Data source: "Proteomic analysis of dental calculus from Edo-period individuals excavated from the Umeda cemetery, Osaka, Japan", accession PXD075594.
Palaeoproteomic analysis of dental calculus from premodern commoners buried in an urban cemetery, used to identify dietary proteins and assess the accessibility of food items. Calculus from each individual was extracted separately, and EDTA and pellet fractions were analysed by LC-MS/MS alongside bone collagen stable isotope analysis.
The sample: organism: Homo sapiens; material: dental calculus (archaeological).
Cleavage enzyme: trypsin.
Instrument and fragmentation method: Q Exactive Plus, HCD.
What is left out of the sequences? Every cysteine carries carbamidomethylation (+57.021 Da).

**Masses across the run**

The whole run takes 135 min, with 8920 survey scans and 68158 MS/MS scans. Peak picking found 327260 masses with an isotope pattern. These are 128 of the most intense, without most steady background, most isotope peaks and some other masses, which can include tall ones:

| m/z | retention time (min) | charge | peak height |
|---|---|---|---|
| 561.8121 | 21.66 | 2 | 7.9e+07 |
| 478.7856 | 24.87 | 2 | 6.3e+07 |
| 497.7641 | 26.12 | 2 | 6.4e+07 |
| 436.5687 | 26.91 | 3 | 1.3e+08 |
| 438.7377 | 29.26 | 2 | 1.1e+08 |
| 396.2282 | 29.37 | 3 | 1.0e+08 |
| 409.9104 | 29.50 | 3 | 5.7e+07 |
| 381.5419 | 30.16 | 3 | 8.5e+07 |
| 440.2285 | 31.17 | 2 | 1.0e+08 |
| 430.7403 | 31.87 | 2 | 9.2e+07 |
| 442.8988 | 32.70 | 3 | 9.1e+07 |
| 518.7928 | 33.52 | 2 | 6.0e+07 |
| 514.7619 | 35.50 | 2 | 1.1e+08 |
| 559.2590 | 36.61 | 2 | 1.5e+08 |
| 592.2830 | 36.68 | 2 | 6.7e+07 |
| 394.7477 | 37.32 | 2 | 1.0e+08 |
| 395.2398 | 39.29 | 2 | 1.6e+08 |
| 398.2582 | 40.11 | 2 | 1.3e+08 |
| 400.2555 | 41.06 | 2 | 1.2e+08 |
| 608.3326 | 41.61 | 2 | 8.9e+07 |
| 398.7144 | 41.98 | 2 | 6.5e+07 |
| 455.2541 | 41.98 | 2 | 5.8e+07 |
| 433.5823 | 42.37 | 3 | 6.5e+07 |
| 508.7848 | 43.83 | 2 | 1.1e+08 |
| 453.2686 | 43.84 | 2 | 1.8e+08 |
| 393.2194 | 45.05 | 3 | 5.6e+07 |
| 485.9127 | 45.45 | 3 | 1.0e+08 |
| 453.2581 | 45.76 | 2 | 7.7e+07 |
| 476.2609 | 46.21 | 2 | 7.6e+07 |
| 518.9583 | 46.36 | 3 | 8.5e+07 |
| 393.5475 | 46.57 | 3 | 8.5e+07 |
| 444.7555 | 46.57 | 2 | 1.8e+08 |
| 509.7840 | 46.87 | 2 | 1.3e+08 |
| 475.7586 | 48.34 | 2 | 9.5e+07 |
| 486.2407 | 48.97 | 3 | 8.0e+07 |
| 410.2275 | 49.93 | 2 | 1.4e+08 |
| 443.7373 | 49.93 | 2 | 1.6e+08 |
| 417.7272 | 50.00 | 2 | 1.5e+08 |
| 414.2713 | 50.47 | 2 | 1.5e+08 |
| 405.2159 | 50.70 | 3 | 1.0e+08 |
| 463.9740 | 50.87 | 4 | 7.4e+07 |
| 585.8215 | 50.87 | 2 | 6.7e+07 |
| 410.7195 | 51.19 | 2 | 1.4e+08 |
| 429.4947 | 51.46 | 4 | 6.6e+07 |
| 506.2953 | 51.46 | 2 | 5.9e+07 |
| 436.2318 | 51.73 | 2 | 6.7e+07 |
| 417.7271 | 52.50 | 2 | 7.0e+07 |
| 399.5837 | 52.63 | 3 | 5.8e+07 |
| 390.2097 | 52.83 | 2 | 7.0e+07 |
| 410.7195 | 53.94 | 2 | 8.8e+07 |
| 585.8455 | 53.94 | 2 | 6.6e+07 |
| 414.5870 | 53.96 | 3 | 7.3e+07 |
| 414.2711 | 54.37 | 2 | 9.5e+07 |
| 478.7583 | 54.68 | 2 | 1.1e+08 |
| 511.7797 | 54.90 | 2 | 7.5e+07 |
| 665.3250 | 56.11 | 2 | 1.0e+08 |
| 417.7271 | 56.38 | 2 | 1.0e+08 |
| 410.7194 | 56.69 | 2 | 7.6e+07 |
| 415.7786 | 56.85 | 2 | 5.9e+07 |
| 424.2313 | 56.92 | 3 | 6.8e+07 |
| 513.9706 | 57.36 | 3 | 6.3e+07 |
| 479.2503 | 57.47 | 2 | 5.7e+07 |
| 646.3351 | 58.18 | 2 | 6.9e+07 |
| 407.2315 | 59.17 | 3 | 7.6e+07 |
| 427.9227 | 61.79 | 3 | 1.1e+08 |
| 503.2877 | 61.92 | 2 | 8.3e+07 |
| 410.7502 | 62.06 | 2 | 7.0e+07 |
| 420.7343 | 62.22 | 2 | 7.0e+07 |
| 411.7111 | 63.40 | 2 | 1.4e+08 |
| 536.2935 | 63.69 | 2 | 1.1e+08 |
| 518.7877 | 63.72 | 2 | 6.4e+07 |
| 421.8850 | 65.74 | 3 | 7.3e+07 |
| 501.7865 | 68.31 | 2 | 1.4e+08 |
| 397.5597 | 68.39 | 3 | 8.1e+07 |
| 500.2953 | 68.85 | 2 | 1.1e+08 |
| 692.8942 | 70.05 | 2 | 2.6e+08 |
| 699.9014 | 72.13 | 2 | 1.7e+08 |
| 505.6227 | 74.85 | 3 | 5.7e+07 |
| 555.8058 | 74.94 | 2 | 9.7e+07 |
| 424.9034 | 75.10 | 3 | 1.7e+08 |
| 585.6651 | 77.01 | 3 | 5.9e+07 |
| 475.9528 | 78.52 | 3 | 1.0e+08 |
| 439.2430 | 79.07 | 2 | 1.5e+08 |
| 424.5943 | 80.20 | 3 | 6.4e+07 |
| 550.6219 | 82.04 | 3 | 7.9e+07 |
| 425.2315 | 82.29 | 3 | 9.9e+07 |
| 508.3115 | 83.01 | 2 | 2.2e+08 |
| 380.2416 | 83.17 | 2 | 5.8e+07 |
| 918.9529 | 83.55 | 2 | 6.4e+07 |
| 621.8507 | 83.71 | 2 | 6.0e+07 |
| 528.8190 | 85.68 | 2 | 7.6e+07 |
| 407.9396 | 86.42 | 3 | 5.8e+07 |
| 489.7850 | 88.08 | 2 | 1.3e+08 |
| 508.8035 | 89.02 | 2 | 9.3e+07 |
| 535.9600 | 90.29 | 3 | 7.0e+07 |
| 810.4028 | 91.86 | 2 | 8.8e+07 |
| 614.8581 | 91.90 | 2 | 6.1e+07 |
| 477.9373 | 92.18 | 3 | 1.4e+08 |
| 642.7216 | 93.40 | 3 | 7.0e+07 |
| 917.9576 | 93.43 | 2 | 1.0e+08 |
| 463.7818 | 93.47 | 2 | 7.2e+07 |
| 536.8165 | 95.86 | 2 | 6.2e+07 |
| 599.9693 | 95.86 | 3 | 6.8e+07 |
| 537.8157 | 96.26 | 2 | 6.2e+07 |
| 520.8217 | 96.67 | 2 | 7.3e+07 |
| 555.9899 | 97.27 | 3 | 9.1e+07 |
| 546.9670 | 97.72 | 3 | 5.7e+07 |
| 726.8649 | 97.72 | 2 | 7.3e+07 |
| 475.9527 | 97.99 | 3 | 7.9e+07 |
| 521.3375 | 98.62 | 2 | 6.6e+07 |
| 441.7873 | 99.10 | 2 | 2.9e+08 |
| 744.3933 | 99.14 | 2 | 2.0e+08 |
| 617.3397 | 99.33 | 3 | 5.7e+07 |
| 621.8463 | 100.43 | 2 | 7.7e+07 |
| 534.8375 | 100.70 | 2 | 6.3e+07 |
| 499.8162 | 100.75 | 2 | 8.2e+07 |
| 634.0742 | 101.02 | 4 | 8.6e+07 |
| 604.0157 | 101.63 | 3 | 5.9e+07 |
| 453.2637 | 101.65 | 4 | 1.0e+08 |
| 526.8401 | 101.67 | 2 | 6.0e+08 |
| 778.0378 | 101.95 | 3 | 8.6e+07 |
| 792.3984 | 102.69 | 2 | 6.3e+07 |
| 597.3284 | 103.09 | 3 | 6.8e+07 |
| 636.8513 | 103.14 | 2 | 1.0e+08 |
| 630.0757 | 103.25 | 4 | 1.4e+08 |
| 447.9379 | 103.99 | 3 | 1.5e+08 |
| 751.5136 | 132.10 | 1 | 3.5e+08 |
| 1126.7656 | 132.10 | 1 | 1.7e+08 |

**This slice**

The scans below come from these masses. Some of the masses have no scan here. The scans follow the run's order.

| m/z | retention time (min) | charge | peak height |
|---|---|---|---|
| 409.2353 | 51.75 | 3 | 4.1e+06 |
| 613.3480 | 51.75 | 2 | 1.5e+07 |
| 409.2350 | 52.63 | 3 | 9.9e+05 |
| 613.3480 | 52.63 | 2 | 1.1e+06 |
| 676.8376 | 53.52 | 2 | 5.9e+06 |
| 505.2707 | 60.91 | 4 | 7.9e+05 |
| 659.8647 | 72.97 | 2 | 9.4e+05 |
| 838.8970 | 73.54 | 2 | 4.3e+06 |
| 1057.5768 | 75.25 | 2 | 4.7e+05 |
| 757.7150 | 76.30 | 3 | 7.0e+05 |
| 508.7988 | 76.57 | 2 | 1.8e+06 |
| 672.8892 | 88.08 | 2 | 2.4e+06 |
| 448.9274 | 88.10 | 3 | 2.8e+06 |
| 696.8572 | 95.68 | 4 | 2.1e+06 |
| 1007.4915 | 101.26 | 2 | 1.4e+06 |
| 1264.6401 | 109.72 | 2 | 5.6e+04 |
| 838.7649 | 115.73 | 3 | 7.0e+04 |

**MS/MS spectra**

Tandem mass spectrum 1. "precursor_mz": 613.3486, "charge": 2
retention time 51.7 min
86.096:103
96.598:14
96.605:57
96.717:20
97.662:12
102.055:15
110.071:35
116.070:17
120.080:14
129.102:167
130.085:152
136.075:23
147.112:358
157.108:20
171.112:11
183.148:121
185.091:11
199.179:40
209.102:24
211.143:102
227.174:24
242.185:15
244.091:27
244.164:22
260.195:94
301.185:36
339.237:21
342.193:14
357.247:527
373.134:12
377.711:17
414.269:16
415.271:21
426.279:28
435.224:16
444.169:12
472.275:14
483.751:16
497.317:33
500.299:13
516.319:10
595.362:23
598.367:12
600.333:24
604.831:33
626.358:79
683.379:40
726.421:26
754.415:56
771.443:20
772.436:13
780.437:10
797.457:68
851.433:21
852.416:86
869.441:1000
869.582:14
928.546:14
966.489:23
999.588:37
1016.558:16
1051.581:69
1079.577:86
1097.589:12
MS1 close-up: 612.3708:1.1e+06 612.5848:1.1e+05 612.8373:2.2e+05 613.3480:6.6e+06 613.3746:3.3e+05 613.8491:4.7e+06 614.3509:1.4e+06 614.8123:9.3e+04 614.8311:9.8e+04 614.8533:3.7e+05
Peak labels: 147.112 y(1)+ +K, 260.195 y(2)+ +L, 357.247 y(3)+ +P, 472.275 y(4)+ +D, 600.333 y(6)+ +GA, 426.279 b(4)+, 497.317 b(5)+ +A, 626.358 b(6)+ +E, 683.379 b(7)+ +G, 342.193 b(7)++, 754.415 b(8)+ +A, 377.711 b(8)++, 869.441 b(9)+ +D, 435.224 b(9)++, 966.489 b(10)+ +P, 483.751 b(10)++, 1079.577 b(11)+ +L, 129.102 y(1)-H2O+, 130.085 y(1)-NH3+, 242.185 y(2)-H2O+, 339.237 y(3)-H2O+, 851.433 b(9)-H2O+, 852.416 b(9)-NH3+, 598.367 a(6)+, 726.421 a(8)+, 1051.581 a(11)+, 604.831 precursor-NH3++, 171.112 internal-GL, 183.148 internal-PL-CO, 211.143 internal-PL, 244.091 internal-GAD, 373.134 internal-EGAD, 86.096 immonium L/I, 102.055 immonium E
Interpretation: RGLVAEGADPLK
Conf.: near certain, 99%

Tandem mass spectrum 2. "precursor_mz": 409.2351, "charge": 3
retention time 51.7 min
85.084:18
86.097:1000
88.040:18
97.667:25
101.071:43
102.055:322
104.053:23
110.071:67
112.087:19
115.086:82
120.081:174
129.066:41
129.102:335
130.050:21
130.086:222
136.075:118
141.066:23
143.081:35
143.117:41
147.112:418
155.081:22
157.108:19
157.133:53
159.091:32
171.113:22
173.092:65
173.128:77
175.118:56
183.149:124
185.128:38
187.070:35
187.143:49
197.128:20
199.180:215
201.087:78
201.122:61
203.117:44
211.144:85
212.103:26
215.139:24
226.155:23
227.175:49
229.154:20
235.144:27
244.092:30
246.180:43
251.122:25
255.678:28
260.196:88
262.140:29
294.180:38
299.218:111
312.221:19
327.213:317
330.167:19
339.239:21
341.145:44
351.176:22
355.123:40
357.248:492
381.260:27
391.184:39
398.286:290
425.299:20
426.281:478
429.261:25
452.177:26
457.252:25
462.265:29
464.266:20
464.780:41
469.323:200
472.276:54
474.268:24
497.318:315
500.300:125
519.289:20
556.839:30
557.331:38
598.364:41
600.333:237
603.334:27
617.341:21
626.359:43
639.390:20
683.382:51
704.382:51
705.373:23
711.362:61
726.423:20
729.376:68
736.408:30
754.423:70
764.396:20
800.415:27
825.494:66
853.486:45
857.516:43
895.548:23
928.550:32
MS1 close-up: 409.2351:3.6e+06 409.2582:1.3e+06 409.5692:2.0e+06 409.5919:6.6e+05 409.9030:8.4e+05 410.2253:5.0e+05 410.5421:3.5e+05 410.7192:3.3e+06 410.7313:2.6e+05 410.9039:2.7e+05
Same neutral mass as scan 1, at another charge and at about the same time. The peaks in common include scan 1's b(6)+, b(7)+, b(8)+, y(1)+, y(2)+, y(3)+, y(4)+ and y(6)+.
Peak labels: 147.112 y(1)+ +K, 260.196 y(2)+ +L, 357.248 y(3)+ +P, 472.276 y(4)+ +D, 600.333 y(6)+ +GA, 729.376 y(7)+ +E, 800.415 y(8)+ +A, 327.213 b(3)+ +RGL, 426.281 b(4)+ +V, 497.318 b(5)+ +A, 626.359 b(6)+ +E, 683.382 b(7)+ +G, 754.423 b(8)+ +A, 129.102 y(1)-H2O+, 130.086 y(1)-NH3+, 339.239 y(3)-H2O+, 711.362 y(7)-H2O+, 736.408 b(8)-H2O+, 299.218 a(3)+, 398.286 a(4)+, 469.323 a(5)+, 598.364 a(6)+, 726.423 a(8)+, 101.071 internal-GA-CO, 129.066 internal-GA, 143.117 internal-GL-CO, 171.113 internal-GL, 173.092 internal-AE-CO, 183.149 internal-PL-CO, 187.070 internal-EG, 201.087 internal-AE, 211.144 internal-PL, 244.092 internal-GAD, 341.145 internal-GADP, 86.097 immonium L/I, 88.040 immonium D, 102.055 immonium E, 112.087 immonium R-NH3
Interpretation: RGLVAEGADPLK
Conf.: near certain, 99%

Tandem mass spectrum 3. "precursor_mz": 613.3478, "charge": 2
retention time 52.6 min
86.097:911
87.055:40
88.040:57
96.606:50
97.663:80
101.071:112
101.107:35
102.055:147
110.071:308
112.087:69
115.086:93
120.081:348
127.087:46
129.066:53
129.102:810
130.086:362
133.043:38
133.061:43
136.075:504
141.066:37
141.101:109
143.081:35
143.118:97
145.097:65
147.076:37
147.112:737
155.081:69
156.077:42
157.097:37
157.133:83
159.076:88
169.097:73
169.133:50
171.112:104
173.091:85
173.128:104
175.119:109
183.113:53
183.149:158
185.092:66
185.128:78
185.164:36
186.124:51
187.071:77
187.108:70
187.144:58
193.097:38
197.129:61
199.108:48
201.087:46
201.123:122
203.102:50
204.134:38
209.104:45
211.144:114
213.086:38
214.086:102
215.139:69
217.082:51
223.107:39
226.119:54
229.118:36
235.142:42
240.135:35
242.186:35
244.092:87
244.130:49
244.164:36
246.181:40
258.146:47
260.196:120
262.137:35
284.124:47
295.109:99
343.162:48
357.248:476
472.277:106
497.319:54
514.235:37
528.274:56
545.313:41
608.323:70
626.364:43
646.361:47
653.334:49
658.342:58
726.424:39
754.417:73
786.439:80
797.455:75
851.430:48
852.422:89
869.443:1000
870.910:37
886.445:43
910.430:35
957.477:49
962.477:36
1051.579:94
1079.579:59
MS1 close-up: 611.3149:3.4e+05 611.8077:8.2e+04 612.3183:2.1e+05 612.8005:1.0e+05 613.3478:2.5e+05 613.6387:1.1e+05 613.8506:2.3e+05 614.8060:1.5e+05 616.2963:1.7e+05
The same precursor as scan 1. Shared peaks include scan 1's b(6)+, b(8)+, b(9)+, b(11)+, y(1)+, y(2)+, y(3)+ and y(4)+.
Peak labels: 147.112 y(1)+ +K, 260.196 y(2)+ +L, 357.248 y(3)+ +P, 472.277 y(4)+ +D, 497.319 b(5)+, 626.364 b(6)+ +E, 754.417 b(8)+ +GA, 869.443 b(9)+ +D, 1079.579 b(11)+ +PL, 129.102 y(1)-H2O+, 130.086 y(1)-NH3+, 242.186 y(2)-H2O+, 1051.579 y(11)-H2O+, 851.430 b(9)-H2O+, 852.422 b(9)-NH3+, 726.424 a(8)+, 244.092 internal-GAD, 284.124 internal-ADP, 86.097 immonium L/I, 88.040 immonium D, 101.107 immonium K, 102.055 immonium E, 112.087 immonium R-NH3
Interpretation: RGLVAEGADPLK
Conf.: near certain, 99%

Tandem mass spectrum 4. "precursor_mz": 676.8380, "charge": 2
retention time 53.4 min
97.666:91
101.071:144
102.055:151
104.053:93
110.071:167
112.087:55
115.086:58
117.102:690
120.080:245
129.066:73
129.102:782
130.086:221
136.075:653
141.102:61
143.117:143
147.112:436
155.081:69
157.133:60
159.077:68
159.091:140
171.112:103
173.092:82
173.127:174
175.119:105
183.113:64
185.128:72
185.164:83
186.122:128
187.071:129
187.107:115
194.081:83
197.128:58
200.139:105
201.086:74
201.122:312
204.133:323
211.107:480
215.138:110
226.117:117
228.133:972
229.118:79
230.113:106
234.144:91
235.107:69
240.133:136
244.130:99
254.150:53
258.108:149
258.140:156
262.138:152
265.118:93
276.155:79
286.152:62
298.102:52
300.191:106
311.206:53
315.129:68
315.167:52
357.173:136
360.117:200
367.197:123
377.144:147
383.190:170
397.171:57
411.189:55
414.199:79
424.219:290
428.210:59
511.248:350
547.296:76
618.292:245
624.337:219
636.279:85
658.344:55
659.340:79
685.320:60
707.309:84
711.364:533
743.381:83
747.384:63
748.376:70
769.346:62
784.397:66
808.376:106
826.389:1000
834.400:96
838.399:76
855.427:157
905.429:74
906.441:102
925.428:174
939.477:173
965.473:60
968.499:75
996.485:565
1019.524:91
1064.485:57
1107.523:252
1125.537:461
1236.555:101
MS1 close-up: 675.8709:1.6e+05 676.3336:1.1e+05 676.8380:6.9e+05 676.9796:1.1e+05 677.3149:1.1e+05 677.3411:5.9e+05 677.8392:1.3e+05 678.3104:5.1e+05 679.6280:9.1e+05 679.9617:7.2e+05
Peak labels: 147.112 y(1)+ +K, 204.133 y(2)+ +G, 367.197 y(3)+ +Y, 424.219 y(4)+ +G, 511.248 y(5)+ +S, 624.337 y(6)+ +L, 711.364 y(7)+ +S, 826.389 y(8)+ +D, 939.477 y(9)+ +I, 996.485 y(10)+ +G, 1125.537 y(11)+ +E, 228.133 b(2)+ +VQ, 357.173 b(3)+ +E, 414.199 b(4)+ +G, 129.102 y(1)-H2O+, 130.086 y(1)-NH3+, 186.122 y(2)-H2O+, 187.107 y(2)-NH3+, 808.376 y(8)-H2O+, 1107.523 y(11)-H2O+, 1236.555 y(12)-NH3+, 618.292 y(12)-H2O++, 211.107 b(2)-NH3+, 397.171 b(4)-NH3+, 200.139 a(2)+, 143.117 internal-GI-CO, 159.077 internal-EG-CO, 171.112 internal-GI, 173.127 internal-SL-CO, 183.113 internal-SL-H2O, 187.071 internal-EG, 201.122 internal-SL, 229.118 internal-ID, 230.113 internal-QE-CO, 258.108 internal-QE, 315.129 internal-QEG, 428.210 internal-QEGI, 101.071 immonium Q, 102.055 immonium E, 136.075 immonium Y
Interpretation: VQEGIDSLSGYGK
Conf.: near certain, 99%

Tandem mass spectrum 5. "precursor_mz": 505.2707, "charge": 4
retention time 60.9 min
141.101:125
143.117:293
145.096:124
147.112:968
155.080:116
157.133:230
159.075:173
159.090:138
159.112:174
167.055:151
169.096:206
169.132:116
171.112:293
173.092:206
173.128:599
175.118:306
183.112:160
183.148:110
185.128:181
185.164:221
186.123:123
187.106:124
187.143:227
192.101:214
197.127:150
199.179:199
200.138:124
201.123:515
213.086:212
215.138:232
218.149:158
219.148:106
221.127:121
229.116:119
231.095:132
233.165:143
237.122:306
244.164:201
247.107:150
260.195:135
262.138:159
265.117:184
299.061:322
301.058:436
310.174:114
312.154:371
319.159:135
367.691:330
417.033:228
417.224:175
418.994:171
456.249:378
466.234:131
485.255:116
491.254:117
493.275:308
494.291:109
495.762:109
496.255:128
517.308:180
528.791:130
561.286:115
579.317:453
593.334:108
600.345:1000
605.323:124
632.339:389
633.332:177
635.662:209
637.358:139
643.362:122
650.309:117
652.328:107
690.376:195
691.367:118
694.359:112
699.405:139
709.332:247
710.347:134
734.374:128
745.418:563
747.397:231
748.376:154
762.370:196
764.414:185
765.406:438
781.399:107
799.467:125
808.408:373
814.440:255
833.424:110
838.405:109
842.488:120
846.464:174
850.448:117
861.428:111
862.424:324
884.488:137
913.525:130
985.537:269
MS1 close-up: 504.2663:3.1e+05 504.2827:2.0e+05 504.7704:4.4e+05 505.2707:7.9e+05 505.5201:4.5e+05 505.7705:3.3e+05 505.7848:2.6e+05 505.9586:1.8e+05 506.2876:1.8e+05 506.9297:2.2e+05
Peak labels: 147.112 y(1)+ +K, 244.164 y(2)+ +P, 884.488 y(8)+, 985.537 y(9)+ +T, 493.275 y(9)++, 528.791 y(10)++ +A, 579.317 y(11)++ +T, 635.662 y(17)+++, 171.112 b(2)+ +LG, 762.370 b(6)+, 861.428 b(7)+ +V, 143.117 a(2)+, 734.374 a(6)+
Interpretation: LGCRQFVTATDVVRGNPK
Conf.: near certain, 99%

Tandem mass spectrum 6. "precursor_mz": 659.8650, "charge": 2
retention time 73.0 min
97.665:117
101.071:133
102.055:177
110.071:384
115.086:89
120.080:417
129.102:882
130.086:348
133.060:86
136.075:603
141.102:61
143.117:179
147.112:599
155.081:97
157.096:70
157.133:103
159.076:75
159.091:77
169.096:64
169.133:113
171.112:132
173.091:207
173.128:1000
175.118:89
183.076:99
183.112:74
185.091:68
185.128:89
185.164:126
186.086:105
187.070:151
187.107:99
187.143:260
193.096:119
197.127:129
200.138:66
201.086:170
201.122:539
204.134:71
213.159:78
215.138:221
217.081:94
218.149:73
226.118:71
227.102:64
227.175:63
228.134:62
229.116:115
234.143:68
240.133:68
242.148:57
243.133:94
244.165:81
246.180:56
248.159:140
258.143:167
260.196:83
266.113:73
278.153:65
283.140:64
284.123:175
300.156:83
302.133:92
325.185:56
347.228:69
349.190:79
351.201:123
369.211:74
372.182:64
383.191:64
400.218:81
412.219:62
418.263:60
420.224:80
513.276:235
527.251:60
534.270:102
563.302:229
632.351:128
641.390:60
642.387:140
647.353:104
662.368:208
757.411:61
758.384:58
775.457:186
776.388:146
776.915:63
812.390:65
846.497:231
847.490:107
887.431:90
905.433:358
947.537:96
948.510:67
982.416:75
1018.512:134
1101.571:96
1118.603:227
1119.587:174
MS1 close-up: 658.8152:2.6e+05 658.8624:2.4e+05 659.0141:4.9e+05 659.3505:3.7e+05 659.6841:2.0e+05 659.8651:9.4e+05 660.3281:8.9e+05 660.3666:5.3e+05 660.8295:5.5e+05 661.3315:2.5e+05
Peak labels: 147.112 y(1)+ +K, 248.159 y(2)+ +T, 347.228 y(3)+ +V, 563.302 y(5)+ +SE, 662.368 y(6)+ +V, 775.457 y(7)+ +L, 846.497 y(8)+ +A, 947.537 y(9)+ +T, 1118.603 y(11)+ +GN, 201.122 b(2)+ +SL, 258.143 b(3)+ +G, 372.182 b(4)+ +N, 129.102 y(1)-H2O+, 130.086 y(1)-NH3+, 1101.571 y(11)-NH3+, 183.112 b(2)-H2O+, 240.133 b(3)-H2O+, 527.251 b(6)-NH3+, 173.128 a(2)+, 400.218 internal-NTAL, 102.055 immonium E
Interpretation: SLGNTALVSEVTK
Conf.: near certain, 99%

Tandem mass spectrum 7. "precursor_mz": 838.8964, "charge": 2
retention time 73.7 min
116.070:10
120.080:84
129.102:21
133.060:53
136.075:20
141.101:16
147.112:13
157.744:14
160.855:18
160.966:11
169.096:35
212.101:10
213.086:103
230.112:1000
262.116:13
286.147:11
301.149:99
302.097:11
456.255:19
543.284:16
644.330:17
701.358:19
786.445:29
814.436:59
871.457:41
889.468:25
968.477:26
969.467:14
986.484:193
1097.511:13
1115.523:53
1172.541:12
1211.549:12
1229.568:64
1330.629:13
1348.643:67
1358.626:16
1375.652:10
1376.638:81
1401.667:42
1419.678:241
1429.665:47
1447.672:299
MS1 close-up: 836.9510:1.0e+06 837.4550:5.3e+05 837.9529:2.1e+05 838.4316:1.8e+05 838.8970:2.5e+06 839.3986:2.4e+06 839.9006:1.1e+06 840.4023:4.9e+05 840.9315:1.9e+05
Peak labels: 133.060 y(1)+ +N, 230.112 y(2)+ +P, 301.149 y(3)+ +A, 286.147 b(2)+ +ER, 456.255 b(4)+ +GL, 543.284 b(5)+ +S, 644.330 b(6)+ +T, 701.358 b(7)+ +G, 814.436 b(8)+ +L, 871.457 b(9)+ +G, 986.484 b(10)+ +D, 1115.523 b(11)+ +E, 1172.541 b(12)+ +G, 1229.568 b(13)+ +G, 1376.638 b(14)+ +F, 1447.672 b(15)+ +A, 212.101 y(2)-H2O+, 213.086 y(2)-NH3+, 968.477 b(10)-H2O+, 969.467 b(10)-NH3+, 1097.511 b(11)-H2O+, 1211.549 b(13)-H2O+, 1358.626 b(14)-H2O+, 1429.665 b(15)-H2O+, 786.445 a(8)+, 1348.643 a(14)+, 1419.678 a(15)+, 141.101 internal-AP-CO, 169.096 internal-AP, 262.116 internal-GGF, 302.097 internal-GDE, 120.080 immonium F
Interpretation: ERGLSTGLGDEGGFAPN
Conf.: near certain, 99%

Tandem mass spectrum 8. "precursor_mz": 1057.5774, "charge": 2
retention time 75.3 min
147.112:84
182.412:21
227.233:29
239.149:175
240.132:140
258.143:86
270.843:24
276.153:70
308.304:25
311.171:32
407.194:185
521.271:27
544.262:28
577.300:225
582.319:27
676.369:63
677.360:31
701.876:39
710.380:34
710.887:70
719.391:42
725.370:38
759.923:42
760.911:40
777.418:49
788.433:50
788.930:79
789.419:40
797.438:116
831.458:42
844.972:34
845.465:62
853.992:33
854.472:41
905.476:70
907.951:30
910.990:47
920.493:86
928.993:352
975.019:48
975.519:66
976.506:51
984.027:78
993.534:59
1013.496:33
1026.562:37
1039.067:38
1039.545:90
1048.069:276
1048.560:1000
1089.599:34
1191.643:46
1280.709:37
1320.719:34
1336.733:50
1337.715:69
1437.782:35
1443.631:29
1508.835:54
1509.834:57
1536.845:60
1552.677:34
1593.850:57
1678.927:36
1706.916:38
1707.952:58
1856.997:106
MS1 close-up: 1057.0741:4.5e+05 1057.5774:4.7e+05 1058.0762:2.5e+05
Peak labels: 147.112 y(1)+ +K, 276.153 y(2)+ +E, 407.194 y(3)+ +M, 577.300 y(5)+ +GI, 676.369 y(6)+ +V, 777.418 y(7)+ +T, 905.476 y(9)+ +GA, 976.506 y(10)+ +A, 1089.599 y(11)+ +L, 1856.997 y(18)+, 928.993 y(18)++, 1336.733 b(13)+, 1437.782 b(14)+ +T, 719.391 b(14)++, 1536.845 b(15)+ +V, 1593.850 b(16)+ +G, 797.438 b(16)++, 853.992 b(17)++ +I, 984.027 b(19)++ +ME, 258.143 y(2)-H2O+, 920.493 y(18)-NH3++, 239.149 b(2)-H2O+, 240.132 b(2)-NH3+, 1191.643 b(11)-NH3+, 710.380 b(14)-H2O++, 710.887 b(14)-NH3++, 759.923 b(15)-H2O++, 788.433 b(16)-H2O++, 788.930 b(16)-NH3++, 844.972 b(17)-H2O++, 845.465 b(17)-NH3++, 910.990 b(18)-NH3++, 975.019 b(19)-H2O++, 975.519 b(19)-NH3++, 1048.069 precursor-H2O++, 1048.560 precursor-NH3++
Interpretation: QKPGQSRLELAGATVGIMEK picked at isotope +1
Conf.: near certain, 99%

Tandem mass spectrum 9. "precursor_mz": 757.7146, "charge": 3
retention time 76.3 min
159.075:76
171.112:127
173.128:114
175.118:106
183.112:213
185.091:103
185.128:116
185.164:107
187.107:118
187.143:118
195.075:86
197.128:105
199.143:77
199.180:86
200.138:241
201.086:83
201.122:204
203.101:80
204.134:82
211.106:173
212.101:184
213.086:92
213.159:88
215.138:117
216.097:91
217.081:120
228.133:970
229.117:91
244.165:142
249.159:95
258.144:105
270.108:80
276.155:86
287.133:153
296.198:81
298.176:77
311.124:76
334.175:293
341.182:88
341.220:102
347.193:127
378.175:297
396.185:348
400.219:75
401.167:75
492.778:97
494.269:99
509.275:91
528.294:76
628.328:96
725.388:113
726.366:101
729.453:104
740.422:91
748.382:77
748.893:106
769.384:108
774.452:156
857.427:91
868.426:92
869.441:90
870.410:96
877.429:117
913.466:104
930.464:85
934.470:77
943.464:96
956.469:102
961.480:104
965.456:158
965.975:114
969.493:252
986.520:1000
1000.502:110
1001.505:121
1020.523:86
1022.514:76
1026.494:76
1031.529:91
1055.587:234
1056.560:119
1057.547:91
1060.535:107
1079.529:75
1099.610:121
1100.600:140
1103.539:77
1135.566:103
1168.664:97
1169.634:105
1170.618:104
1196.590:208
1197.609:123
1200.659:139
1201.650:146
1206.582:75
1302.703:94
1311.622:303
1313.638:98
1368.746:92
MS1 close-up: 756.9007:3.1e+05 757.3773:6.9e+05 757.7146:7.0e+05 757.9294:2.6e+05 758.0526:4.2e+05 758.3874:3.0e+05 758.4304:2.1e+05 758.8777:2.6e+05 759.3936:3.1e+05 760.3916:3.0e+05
Peak labels: 870.410 y(9)+, 1026.494 y(10)+ +R, 1196.590 y(12)+ +GL, 1311.622 y(13)+ +D, 857.427 y(17)++, 965.456 y(19)++ +SE, 228.133 b(2)+ +IN, 341.220 b(3)+ +L, 159.075 y(2)-H2O+, 378.175 y(8)-H2O++, 956.469 y(19)-H2O++, 211.106 b(2)-NH3+, 200.138 a(2)+, 1135.566 precursor++
Interpretation: INLSETTSIDGLRPHSGSVEAS picked at isotope +1
Conf.: very likely, 90%

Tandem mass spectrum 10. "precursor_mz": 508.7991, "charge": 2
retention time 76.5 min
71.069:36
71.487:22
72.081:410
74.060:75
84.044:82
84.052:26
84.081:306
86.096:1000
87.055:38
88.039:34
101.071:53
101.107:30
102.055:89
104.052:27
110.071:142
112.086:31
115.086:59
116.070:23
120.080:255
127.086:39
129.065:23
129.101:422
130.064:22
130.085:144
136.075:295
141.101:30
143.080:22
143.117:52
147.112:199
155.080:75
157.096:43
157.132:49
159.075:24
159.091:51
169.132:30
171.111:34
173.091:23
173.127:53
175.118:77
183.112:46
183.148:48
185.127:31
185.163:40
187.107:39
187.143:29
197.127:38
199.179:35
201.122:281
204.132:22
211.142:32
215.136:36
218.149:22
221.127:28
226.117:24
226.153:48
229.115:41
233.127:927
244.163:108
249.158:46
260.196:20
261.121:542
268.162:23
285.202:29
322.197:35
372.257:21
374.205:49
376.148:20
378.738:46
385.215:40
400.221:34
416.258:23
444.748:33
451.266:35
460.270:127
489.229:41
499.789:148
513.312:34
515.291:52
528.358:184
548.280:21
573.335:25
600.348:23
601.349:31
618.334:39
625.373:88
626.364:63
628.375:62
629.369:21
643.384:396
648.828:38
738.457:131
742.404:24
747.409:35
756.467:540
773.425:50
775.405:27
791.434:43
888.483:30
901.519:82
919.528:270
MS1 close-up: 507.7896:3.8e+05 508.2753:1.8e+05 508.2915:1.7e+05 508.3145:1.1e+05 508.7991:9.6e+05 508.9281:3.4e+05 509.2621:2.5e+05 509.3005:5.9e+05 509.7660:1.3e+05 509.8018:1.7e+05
Peak labels: 147.112 y(1)+ +K, 244.163 y(2)+ +P, 372.257 y(3)+ +K, 528.358 y(4)+ +R, 643.384 y(5)+ +D, 322.197 y(5)++, 756.467 y(6)+ +L, 378.738 y(6)++, 919.528 y(7)+ +Y, 460.270 y(7)++, 261.121 b(2)+ +PY, 374.205 b(3)+ +L, 489.229 b(4)+ +D, 773.425 b(6)+ +RK, 129.101 y(1)-H2O+, 130.085 y(1)-NH3+, 226.153 y(2)-H2O+, 625.373 y(5)-H2O+, 738.457 y(6)-H2O+, 901.519 y(7)-H2O+, 451.266 y(7)-H2O++, 233.127 a(2)+, 499.789 precursor-H2O++, 201.122 internal-LD-CO, 229.115 internal-LD, 285.202 internal-RK, 385.215 internal-LDR, 513.312 internal-LDRK, 548.280 internal-YLDR, 84.081 immonium K-NH3, 86.096 immonium L/I, 88.039 immonium D, 101.107 immonium K, 112.086 immonium R-NH3, 136.075 immonium Y
Interpretation: PYLDRKPK
Conf.: near certain, 99%

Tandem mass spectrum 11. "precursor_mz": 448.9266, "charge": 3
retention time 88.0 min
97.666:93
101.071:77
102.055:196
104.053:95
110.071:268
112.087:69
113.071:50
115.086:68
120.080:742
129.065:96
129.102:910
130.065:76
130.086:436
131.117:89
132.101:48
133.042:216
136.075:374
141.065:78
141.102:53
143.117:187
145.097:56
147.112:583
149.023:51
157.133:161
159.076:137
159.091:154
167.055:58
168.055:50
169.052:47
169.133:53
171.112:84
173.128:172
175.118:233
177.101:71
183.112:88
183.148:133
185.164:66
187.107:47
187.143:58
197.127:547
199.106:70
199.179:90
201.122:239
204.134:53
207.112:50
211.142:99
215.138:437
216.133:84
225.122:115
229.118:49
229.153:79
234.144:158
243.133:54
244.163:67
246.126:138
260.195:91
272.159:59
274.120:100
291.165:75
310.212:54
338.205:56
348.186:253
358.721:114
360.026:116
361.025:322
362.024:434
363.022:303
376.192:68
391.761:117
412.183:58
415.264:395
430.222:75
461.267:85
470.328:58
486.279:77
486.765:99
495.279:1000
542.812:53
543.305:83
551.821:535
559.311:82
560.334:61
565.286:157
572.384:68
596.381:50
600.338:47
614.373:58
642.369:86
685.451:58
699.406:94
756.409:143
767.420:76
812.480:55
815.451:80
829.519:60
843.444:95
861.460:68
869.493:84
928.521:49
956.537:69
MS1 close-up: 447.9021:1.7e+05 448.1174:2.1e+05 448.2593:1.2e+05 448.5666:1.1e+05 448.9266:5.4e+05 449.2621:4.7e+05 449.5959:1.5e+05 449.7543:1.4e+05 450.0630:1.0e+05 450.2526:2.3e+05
Peak labels: 147.112 y(1)+ +K, 234.144 y(2)+ +S, 291.165 y(3)+ +G, 348.186 y(4)+ +G, 461.267 y(5)+ +L, 560.334 y(6)+ +V, 358.721 y(7)++ +R, 829.519 y(8)+ +I, 415.264 y(8)++, 495.279 y(9)++ +C, 551.821 y(10)++ +L, 243.133 b(2)+ +EL, 129.102 y(1)-H2O+, 130.086 y(1)-NH3+, 216.133 y(2)-H2O+, 543.305 y(6)-NH3+, 272.159 y(6)-NH3++, 699.406 y(7)-NH3+, 486.279 y(9)-H2O++, 486.765 y(9)-NH3++, 542.812 y(10)-H2O++, 225.122 b(2)-H2O+, 338.205 b(3)-H2O+, 767.420 b(6)-H2O+, 102.055 a(1)+, 215.138 a(2)+, 430.222 internal-CIR, 112.087 immonium R-NH3, 133.042 immonium C(cam)
Interpretation: ELLCIRVLGGSK
Conf.: likely, 70%
Next best: EILCIRVLGGSK [long shot, 30%]
The sequence fits with Ile and with Leu.

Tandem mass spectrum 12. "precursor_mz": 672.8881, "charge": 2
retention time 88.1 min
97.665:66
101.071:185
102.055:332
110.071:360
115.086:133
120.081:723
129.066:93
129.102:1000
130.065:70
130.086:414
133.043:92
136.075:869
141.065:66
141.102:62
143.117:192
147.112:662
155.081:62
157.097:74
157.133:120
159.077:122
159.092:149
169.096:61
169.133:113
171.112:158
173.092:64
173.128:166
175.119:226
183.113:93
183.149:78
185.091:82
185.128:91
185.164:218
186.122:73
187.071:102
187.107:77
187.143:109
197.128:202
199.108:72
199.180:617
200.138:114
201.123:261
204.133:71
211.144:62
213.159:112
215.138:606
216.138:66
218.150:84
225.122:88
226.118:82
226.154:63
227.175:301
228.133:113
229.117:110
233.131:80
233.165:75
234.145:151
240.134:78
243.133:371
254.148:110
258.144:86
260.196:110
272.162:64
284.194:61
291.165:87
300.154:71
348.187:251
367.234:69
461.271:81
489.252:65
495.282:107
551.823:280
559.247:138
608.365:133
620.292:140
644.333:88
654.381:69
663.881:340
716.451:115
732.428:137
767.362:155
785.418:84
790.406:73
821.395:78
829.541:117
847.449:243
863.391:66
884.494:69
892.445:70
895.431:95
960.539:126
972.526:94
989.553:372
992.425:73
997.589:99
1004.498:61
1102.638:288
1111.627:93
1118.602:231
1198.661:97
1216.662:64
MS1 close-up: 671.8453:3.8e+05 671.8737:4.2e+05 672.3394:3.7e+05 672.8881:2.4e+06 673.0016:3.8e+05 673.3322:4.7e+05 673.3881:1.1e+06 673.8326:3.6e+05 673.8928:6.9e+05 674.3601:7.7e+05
Peak labels: 147.112 y(1)+ +K, 234.145 y(2)+ +S, 291.165 y(3)+ +G, 348.187 y(4)+ +G, 461.271 y(5)+ +L, 989.553 y(9)+, 495.282 y(9)++, 1102.638 y(10)+ +L, 551.823 y(10)++, 608.365 y(11)++ +L, 243.133 b(2)+ +EL, 884.494 b(7)+, 997.589 b(8)+ +L, 1111.627 b(10)+ +GG, 1198.661 b(11)+ +S, 129.102 y(1)-H2O+, 130.086 y(1)-NH3+, 272.162 y(6)-NH3++, 972.526 y(9)-NH3+, 225.122 b(2)-H2O+, 102.055 a(1)+, 215.138 a(2)+, 663.881 precursor-H2O++, 228.133 internal-LGG, 133.043 immonium C(cam)
Interpretation: ELLCIRVLGGSK
Conf.: likely, 70%
Next best: EILCIRVLGGSK [long shot, 30%]
The sequence fits with Ile and with Leu.

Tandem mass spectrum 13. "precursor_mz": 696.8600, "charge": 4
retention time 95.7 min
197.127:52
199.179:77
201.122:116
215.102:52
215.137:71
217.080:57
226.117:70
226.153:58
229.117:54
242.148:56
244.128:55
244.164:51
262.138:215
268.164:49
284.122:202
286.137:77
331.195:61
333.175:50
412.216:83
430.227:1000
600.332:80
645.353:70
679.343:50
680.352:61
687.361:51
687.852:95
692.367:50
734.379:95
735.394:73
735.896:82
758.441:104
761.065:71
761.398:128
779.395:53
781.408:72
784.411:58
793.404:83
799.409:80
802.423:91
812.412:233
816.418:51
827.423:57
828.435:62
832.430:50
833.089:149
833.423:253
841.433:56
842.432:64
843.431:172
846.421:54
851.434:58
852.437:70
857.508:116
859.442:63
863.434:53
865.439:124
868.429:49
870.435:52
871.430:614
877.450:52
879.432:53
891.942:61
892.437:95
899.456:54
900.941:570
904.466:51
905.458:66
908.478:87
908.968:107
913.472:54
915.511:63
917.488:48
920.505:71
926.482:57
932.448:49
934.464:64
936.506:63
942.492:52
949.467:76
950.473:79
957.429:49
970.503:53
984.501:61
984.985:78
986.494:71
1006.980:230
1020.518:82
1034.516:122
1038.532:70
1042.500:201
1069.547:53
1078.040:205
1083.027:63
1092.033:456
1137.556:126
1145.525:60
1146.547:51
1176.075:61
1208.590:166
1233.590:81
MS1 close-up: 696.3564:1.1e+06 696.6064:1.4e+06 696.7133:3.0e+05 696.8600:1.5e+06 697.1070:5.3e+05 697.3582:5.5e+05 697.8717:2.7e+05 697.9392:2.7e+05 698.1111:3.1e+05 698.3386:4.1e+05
Peak labels: 262.138 y(2)+ +DK, 333.175 y(3)+ +A, 430.227 y(4)+ +P, 600.332 y(6)+ +AV, 812.412 y(8)+ +PD, 734.379 y(13)++, 913.472 y(17)++, 680.352 y(19)+++ +RG, 761.065 y(21)+++ +LE, 799.409 y(22)+++ +D, 833.089 y(23)+++ +T, 871.430 y(24)+++ +D, 286.137 b(3)+ +AVD, 1145.525 b(11)+, 1034.516 b(19)++, 1092.033 b(20)++ +D, 879.432 b(25)+++, 244.128 y(2)-H2O+, 412.216 y(4)-H2O+, 870.435 b(16)-NH3++, 1083.027 b(20)-H2O++, 268.164 internal-AVP, 284.122 internal-PDA, 761.398 y(21)+++ isotope, 833.423 y(23)+++ isotope
Interpretation: AVDTDLERGTSAVWVRVDPDAVPADK picked at isotope +2
Conf.: near certain, 99%

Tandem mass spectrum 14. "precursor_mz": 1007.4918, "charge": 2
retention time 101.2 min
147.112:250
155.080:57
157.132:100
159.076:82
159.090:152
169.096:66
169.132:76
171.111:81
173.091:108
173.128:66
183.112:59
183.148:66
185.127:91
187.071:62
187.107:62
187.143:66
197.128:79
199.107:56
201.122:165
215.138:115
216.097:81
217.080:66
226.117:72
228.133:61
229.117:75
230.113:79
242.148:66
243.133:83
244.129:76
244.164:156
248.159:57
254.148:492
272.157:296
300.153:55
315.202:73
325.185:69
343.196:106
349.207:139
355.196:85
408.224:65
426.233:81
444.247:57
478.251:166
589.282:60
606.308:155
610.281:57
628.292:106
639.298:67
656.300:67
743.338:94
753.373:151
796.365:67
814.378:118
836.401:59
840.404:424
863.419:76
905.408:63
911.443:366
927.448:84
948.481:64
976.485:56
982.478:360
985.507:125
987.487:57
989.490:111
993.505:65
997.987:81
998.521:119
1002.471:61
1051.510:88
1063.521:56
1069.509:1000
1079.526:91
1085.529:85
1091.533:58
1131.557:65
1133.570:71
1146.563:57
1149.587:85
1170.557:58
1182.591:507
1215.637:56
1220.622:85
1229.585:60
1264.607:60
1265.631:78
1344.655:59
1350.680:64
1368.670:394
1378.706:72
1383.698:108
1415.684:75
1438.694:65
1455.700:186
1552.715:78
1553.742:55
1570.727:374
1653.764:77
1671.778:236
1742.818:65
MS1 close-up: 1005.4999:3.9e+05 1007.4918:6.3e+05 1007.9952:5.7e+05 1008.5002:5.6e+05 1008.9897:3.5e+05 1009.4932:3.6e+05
Peak labels: 147.112 y(1)+ +K, 248.159 y(2)+ +T, 349.207 y(3)+ +T, 478.251 y(4)+ +E, 606.308 y(5)+ +Q, 753.373 y(6)+ +F, 840.404 y(7)+ +S, 911.443 y(8)+ +A, 982.478 y(9)+ +A, 1069.509 y(10)+ +S, 1182.591 y(11)+ +L, 1368.670 y(12)+ +W, 1455.700 y(13)+ +S, 1570.727 y(14)+ +D, 1671.778 y(15)+ +T, 836.401 y(15)++, 1742.818 y(16)+ +A, 159.076 b(2)+ +AS, 272.157 b(3)+ +L, 343.196 b(4)+ +A, 444.247 b(5)+ +T, 589.282 y(5)-NH3+, 1051.510 y(10)-H2O+, 1438.694 y(13)-NH3+, 1552.715 y(14)-H2O+, 1653.764 y(15)-H2O+, 254.148 b(3)-H2O+, 325.185 b(4)-H2O+, 426.233 b(5)-H2O+, 628.292 b(7)-H2O+, 814.378 b(8)-H2O+, 927.448 b(9)-H2O+, 1085.529 b(11)-H2O+, 244.164 a(3)+, 315.202 a(4)+, 155.080 internal-AT-H2O, 157.132 internal-LA-CO, 173.091 internal-AT, 173.128 internal-SL-CO, 183.112 internal-SL-H2O, 185.127 internal-LA, 201.122 internal-SL, 217.080 internal-TD, 230.113 internal-SAA, 159.090 immonium W
Interpretation: ASLATDSWLSAASFQETTK
Conf.: near certain, 99%

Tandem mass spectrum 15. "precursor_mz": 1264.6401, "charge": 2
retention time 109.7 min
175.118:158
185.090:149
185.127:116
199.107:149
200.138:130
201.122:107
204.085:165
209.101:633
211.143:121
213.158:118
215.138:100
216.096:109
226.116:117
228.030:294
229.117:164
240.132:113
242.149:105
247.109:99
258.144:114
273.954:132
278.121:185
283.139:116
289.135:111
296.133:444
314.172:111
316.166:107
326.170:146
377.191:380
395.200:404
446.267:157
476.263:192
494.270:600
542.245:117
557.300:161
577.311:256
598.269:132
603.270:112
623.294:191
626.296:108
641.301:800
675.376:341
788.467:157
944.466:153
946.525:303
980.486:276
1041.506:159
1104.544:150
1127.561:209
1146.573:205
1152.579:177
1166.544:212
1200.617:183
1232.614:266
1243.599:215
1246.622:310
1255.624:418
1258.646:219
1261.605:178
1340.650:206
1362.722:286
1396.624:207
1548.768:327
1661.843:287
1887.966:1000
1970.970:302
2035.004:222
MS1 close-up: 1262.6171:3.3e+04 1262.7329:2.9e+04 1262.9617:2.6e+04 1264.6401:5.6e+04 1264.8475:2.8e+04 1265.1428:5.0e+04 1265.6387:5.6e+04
Peak labels: 446.267 y(3)+ +WLK, 675.376 y(5)+ +TQ, 788.467 y(6)+ +I, 946.525 y(8)+ +GT, 1362.722 y(12)+, 1548.768 y(14)+ +GE, 1661.843 y(15)+ +L, 1887.966 y(17)+ +PE, 944.466 y(17)++, 2035.004 y(18)+ +M[Oxidation], 209.101 b(2)+ +AH, 296.133 b(3)+ +S, 395.200 b(4)+ +V, 494.270 b(5)+ +V, 641.301 b(6)+ +M[Oxidation], 980.486 b(9)+ +PEL, 1166.544 b(11)+ +GE, 557.300 y(4)-NH3+, 1258.646 y(11)-NH3+, 278.121 b(3)-H2O+, 377.191 b(4)-H2O+, 476.263 b(5)-H2O+, 623.294 b(6)-H2O+, 1255.624 precursor-H2O++, 201.122 internal-VT, 215.138 internal-TI, 247.109 internal-VM[Oxidation]
Interpretation: AHSVVM[Oxidation]PELGESVTEGTITQWLK
Conf.: near certain, 99%

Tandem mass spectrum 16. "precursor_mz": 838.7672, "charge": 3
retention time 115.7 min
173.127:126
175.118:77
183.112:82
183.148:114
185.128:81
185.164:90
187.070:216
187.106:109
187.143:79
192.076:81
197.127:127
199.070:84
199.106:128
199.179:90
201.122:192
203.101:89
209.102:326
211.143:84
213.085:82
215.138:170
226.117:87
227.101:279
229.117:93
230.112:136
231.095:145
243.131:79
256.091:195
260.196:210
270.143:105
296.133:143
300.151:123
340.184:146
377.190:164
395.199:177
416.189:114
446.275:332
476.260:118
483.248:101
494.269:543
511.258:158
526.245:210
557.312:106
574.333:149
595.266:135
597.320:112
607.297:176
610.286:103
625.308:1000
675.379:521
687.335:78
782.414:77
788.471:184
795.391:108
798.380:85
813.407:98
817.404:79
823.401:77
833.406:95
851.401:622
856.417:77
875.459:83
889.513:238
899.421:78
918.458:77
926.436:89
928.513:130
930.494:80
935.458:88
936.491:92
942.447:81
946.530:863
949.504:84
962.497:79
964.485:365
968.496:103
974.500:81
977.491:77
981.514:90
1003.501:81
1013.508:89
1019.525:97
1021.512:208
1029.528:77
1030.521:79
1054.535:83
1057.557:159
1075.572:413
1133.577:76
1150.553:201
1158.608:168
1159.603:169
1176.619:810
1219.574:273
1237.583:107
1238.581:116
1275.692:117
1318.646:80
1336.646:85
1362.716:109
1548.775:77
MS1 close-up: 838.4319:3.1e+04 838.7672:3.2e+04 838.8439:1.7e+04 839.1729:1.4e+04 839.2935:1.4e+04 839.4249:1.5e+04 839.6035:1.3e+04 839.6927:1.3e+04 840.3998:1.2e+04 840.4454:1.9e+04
Peak labels: 260.196 y(2)+ +LK, 446.275 y(3)+ +W, 574.333 y(4)+ +Q, 675.379 y(5)+ +T, 788.471 y(6)+ +I, 889.513 y(7)+ +T, 946.530 y(8)+ +G, 1075.572 y(9)+ +E, 1176.619 y(10)+ +T, 1275.692 y(11)+ +V, 1362.716 y(12)+ +S, 1548.775 y(14)+ +GE, 209.102 b(2)+ +AH, 296.133 b(3)+ +S, 395.199 b(4)+ +V, 494.269 b(5)+ +V, 625.308 b(6)+ +M, 851.401 b(8)+ +PE, 964.485 b(9)+ +L, 1021.512 b(10)+ +G, 511.258 b(10)++, 1150.553 b(11)+ +E, 1237.583 b(12)+ +S, 1336.646 b(13)+ +V, 557.312 y(4)-NH3+, 928.513 y(8)-H2O+, 1057.557 y(9)-H2O+, 1158.608 y(10)-H2O+, 1159.603 y(10)-NH3+, 377.190 b(4)-H2O+, 476.260 b(5)-H2O+, 607.297 b(6)-H2O+, 1003.501 b(10)-H2O+, 1219.574 b(12)-H2O+, 610.286 b(12)-H2O++, 1318.646 b(13)-H2O+, 936.491 a(9)+, 173.127 internal-VT-CO, 183.112 internal-VT-H2O, 187.070 internal-GE, 187.106 internal-SV, 187.143 internal-TI-CO, 197.127 internal-TI-H2O, 199.106 internal-PE-CO, 201.122 internal-VT, 203.101 internal-TE-CO, 213.085 internal-TE-H2O, 215.138 internal-TI, 227.101 internal-PE, 230.112 internal-TQ, 231.095 internal-TE, 243.131 internal-EL, 340.184 internal-PEL, 416.189 internal-TQW, 526.245 internal-PELGE, 1238.581 b(12)+ isotope
Interpretation: AHSVVMPELGESVTEGTITQWLK picked at isotope +2
Conf.: near certain, 99%

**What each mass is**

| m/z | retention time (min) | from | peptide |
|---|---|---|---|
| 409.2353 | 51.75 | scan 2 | RGLVAEGADPLK |
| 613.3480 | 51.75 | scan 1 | RGLVAEGADPLK |
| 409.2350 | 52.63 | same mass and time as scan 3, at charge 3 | RGLVAEGADPLK |
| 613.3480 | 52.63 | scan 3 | RGLVAEGADPLK |
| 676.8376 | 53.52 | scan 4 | VQEGIDSLSGYGK |
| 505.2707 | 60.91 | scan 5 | LGCRQFVTATDVVRGNPK |
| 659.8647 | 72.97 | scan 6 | SLGNTALVSEVTK |
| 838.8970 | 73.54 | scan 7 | ERGLSTGLGDEGGFAPN |
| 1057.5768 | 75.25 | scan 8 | QKPGQSRLELAGATVGIMEK picked at isotope +1 |
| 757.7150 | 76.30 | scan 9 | INLSETTSIDGLRPHSGSVEAS picked at isotope +1 |
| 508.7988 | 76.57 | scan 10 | PYLDRKPK |
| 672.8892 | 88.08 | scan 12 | ELLCIRVLGGSK (I or L uncertain) |
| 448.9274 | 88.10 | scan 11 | ELLCIRVLGGSK (I or L uncertain) |
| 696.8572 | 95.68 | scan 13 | AVDTDLERGTSAVWVRVDPDAVPADK picked at isotope +2 |
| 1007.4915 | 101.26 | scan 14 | ASLATDSWLSAASFQETTK |
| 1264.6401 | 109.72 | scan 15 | AHSVVM[Oxidation]PELGESVTEGTITQWLK |
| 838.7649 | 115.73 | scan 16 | AHSVVMPELGESVTEGTITQWLK picked at isotope +2 |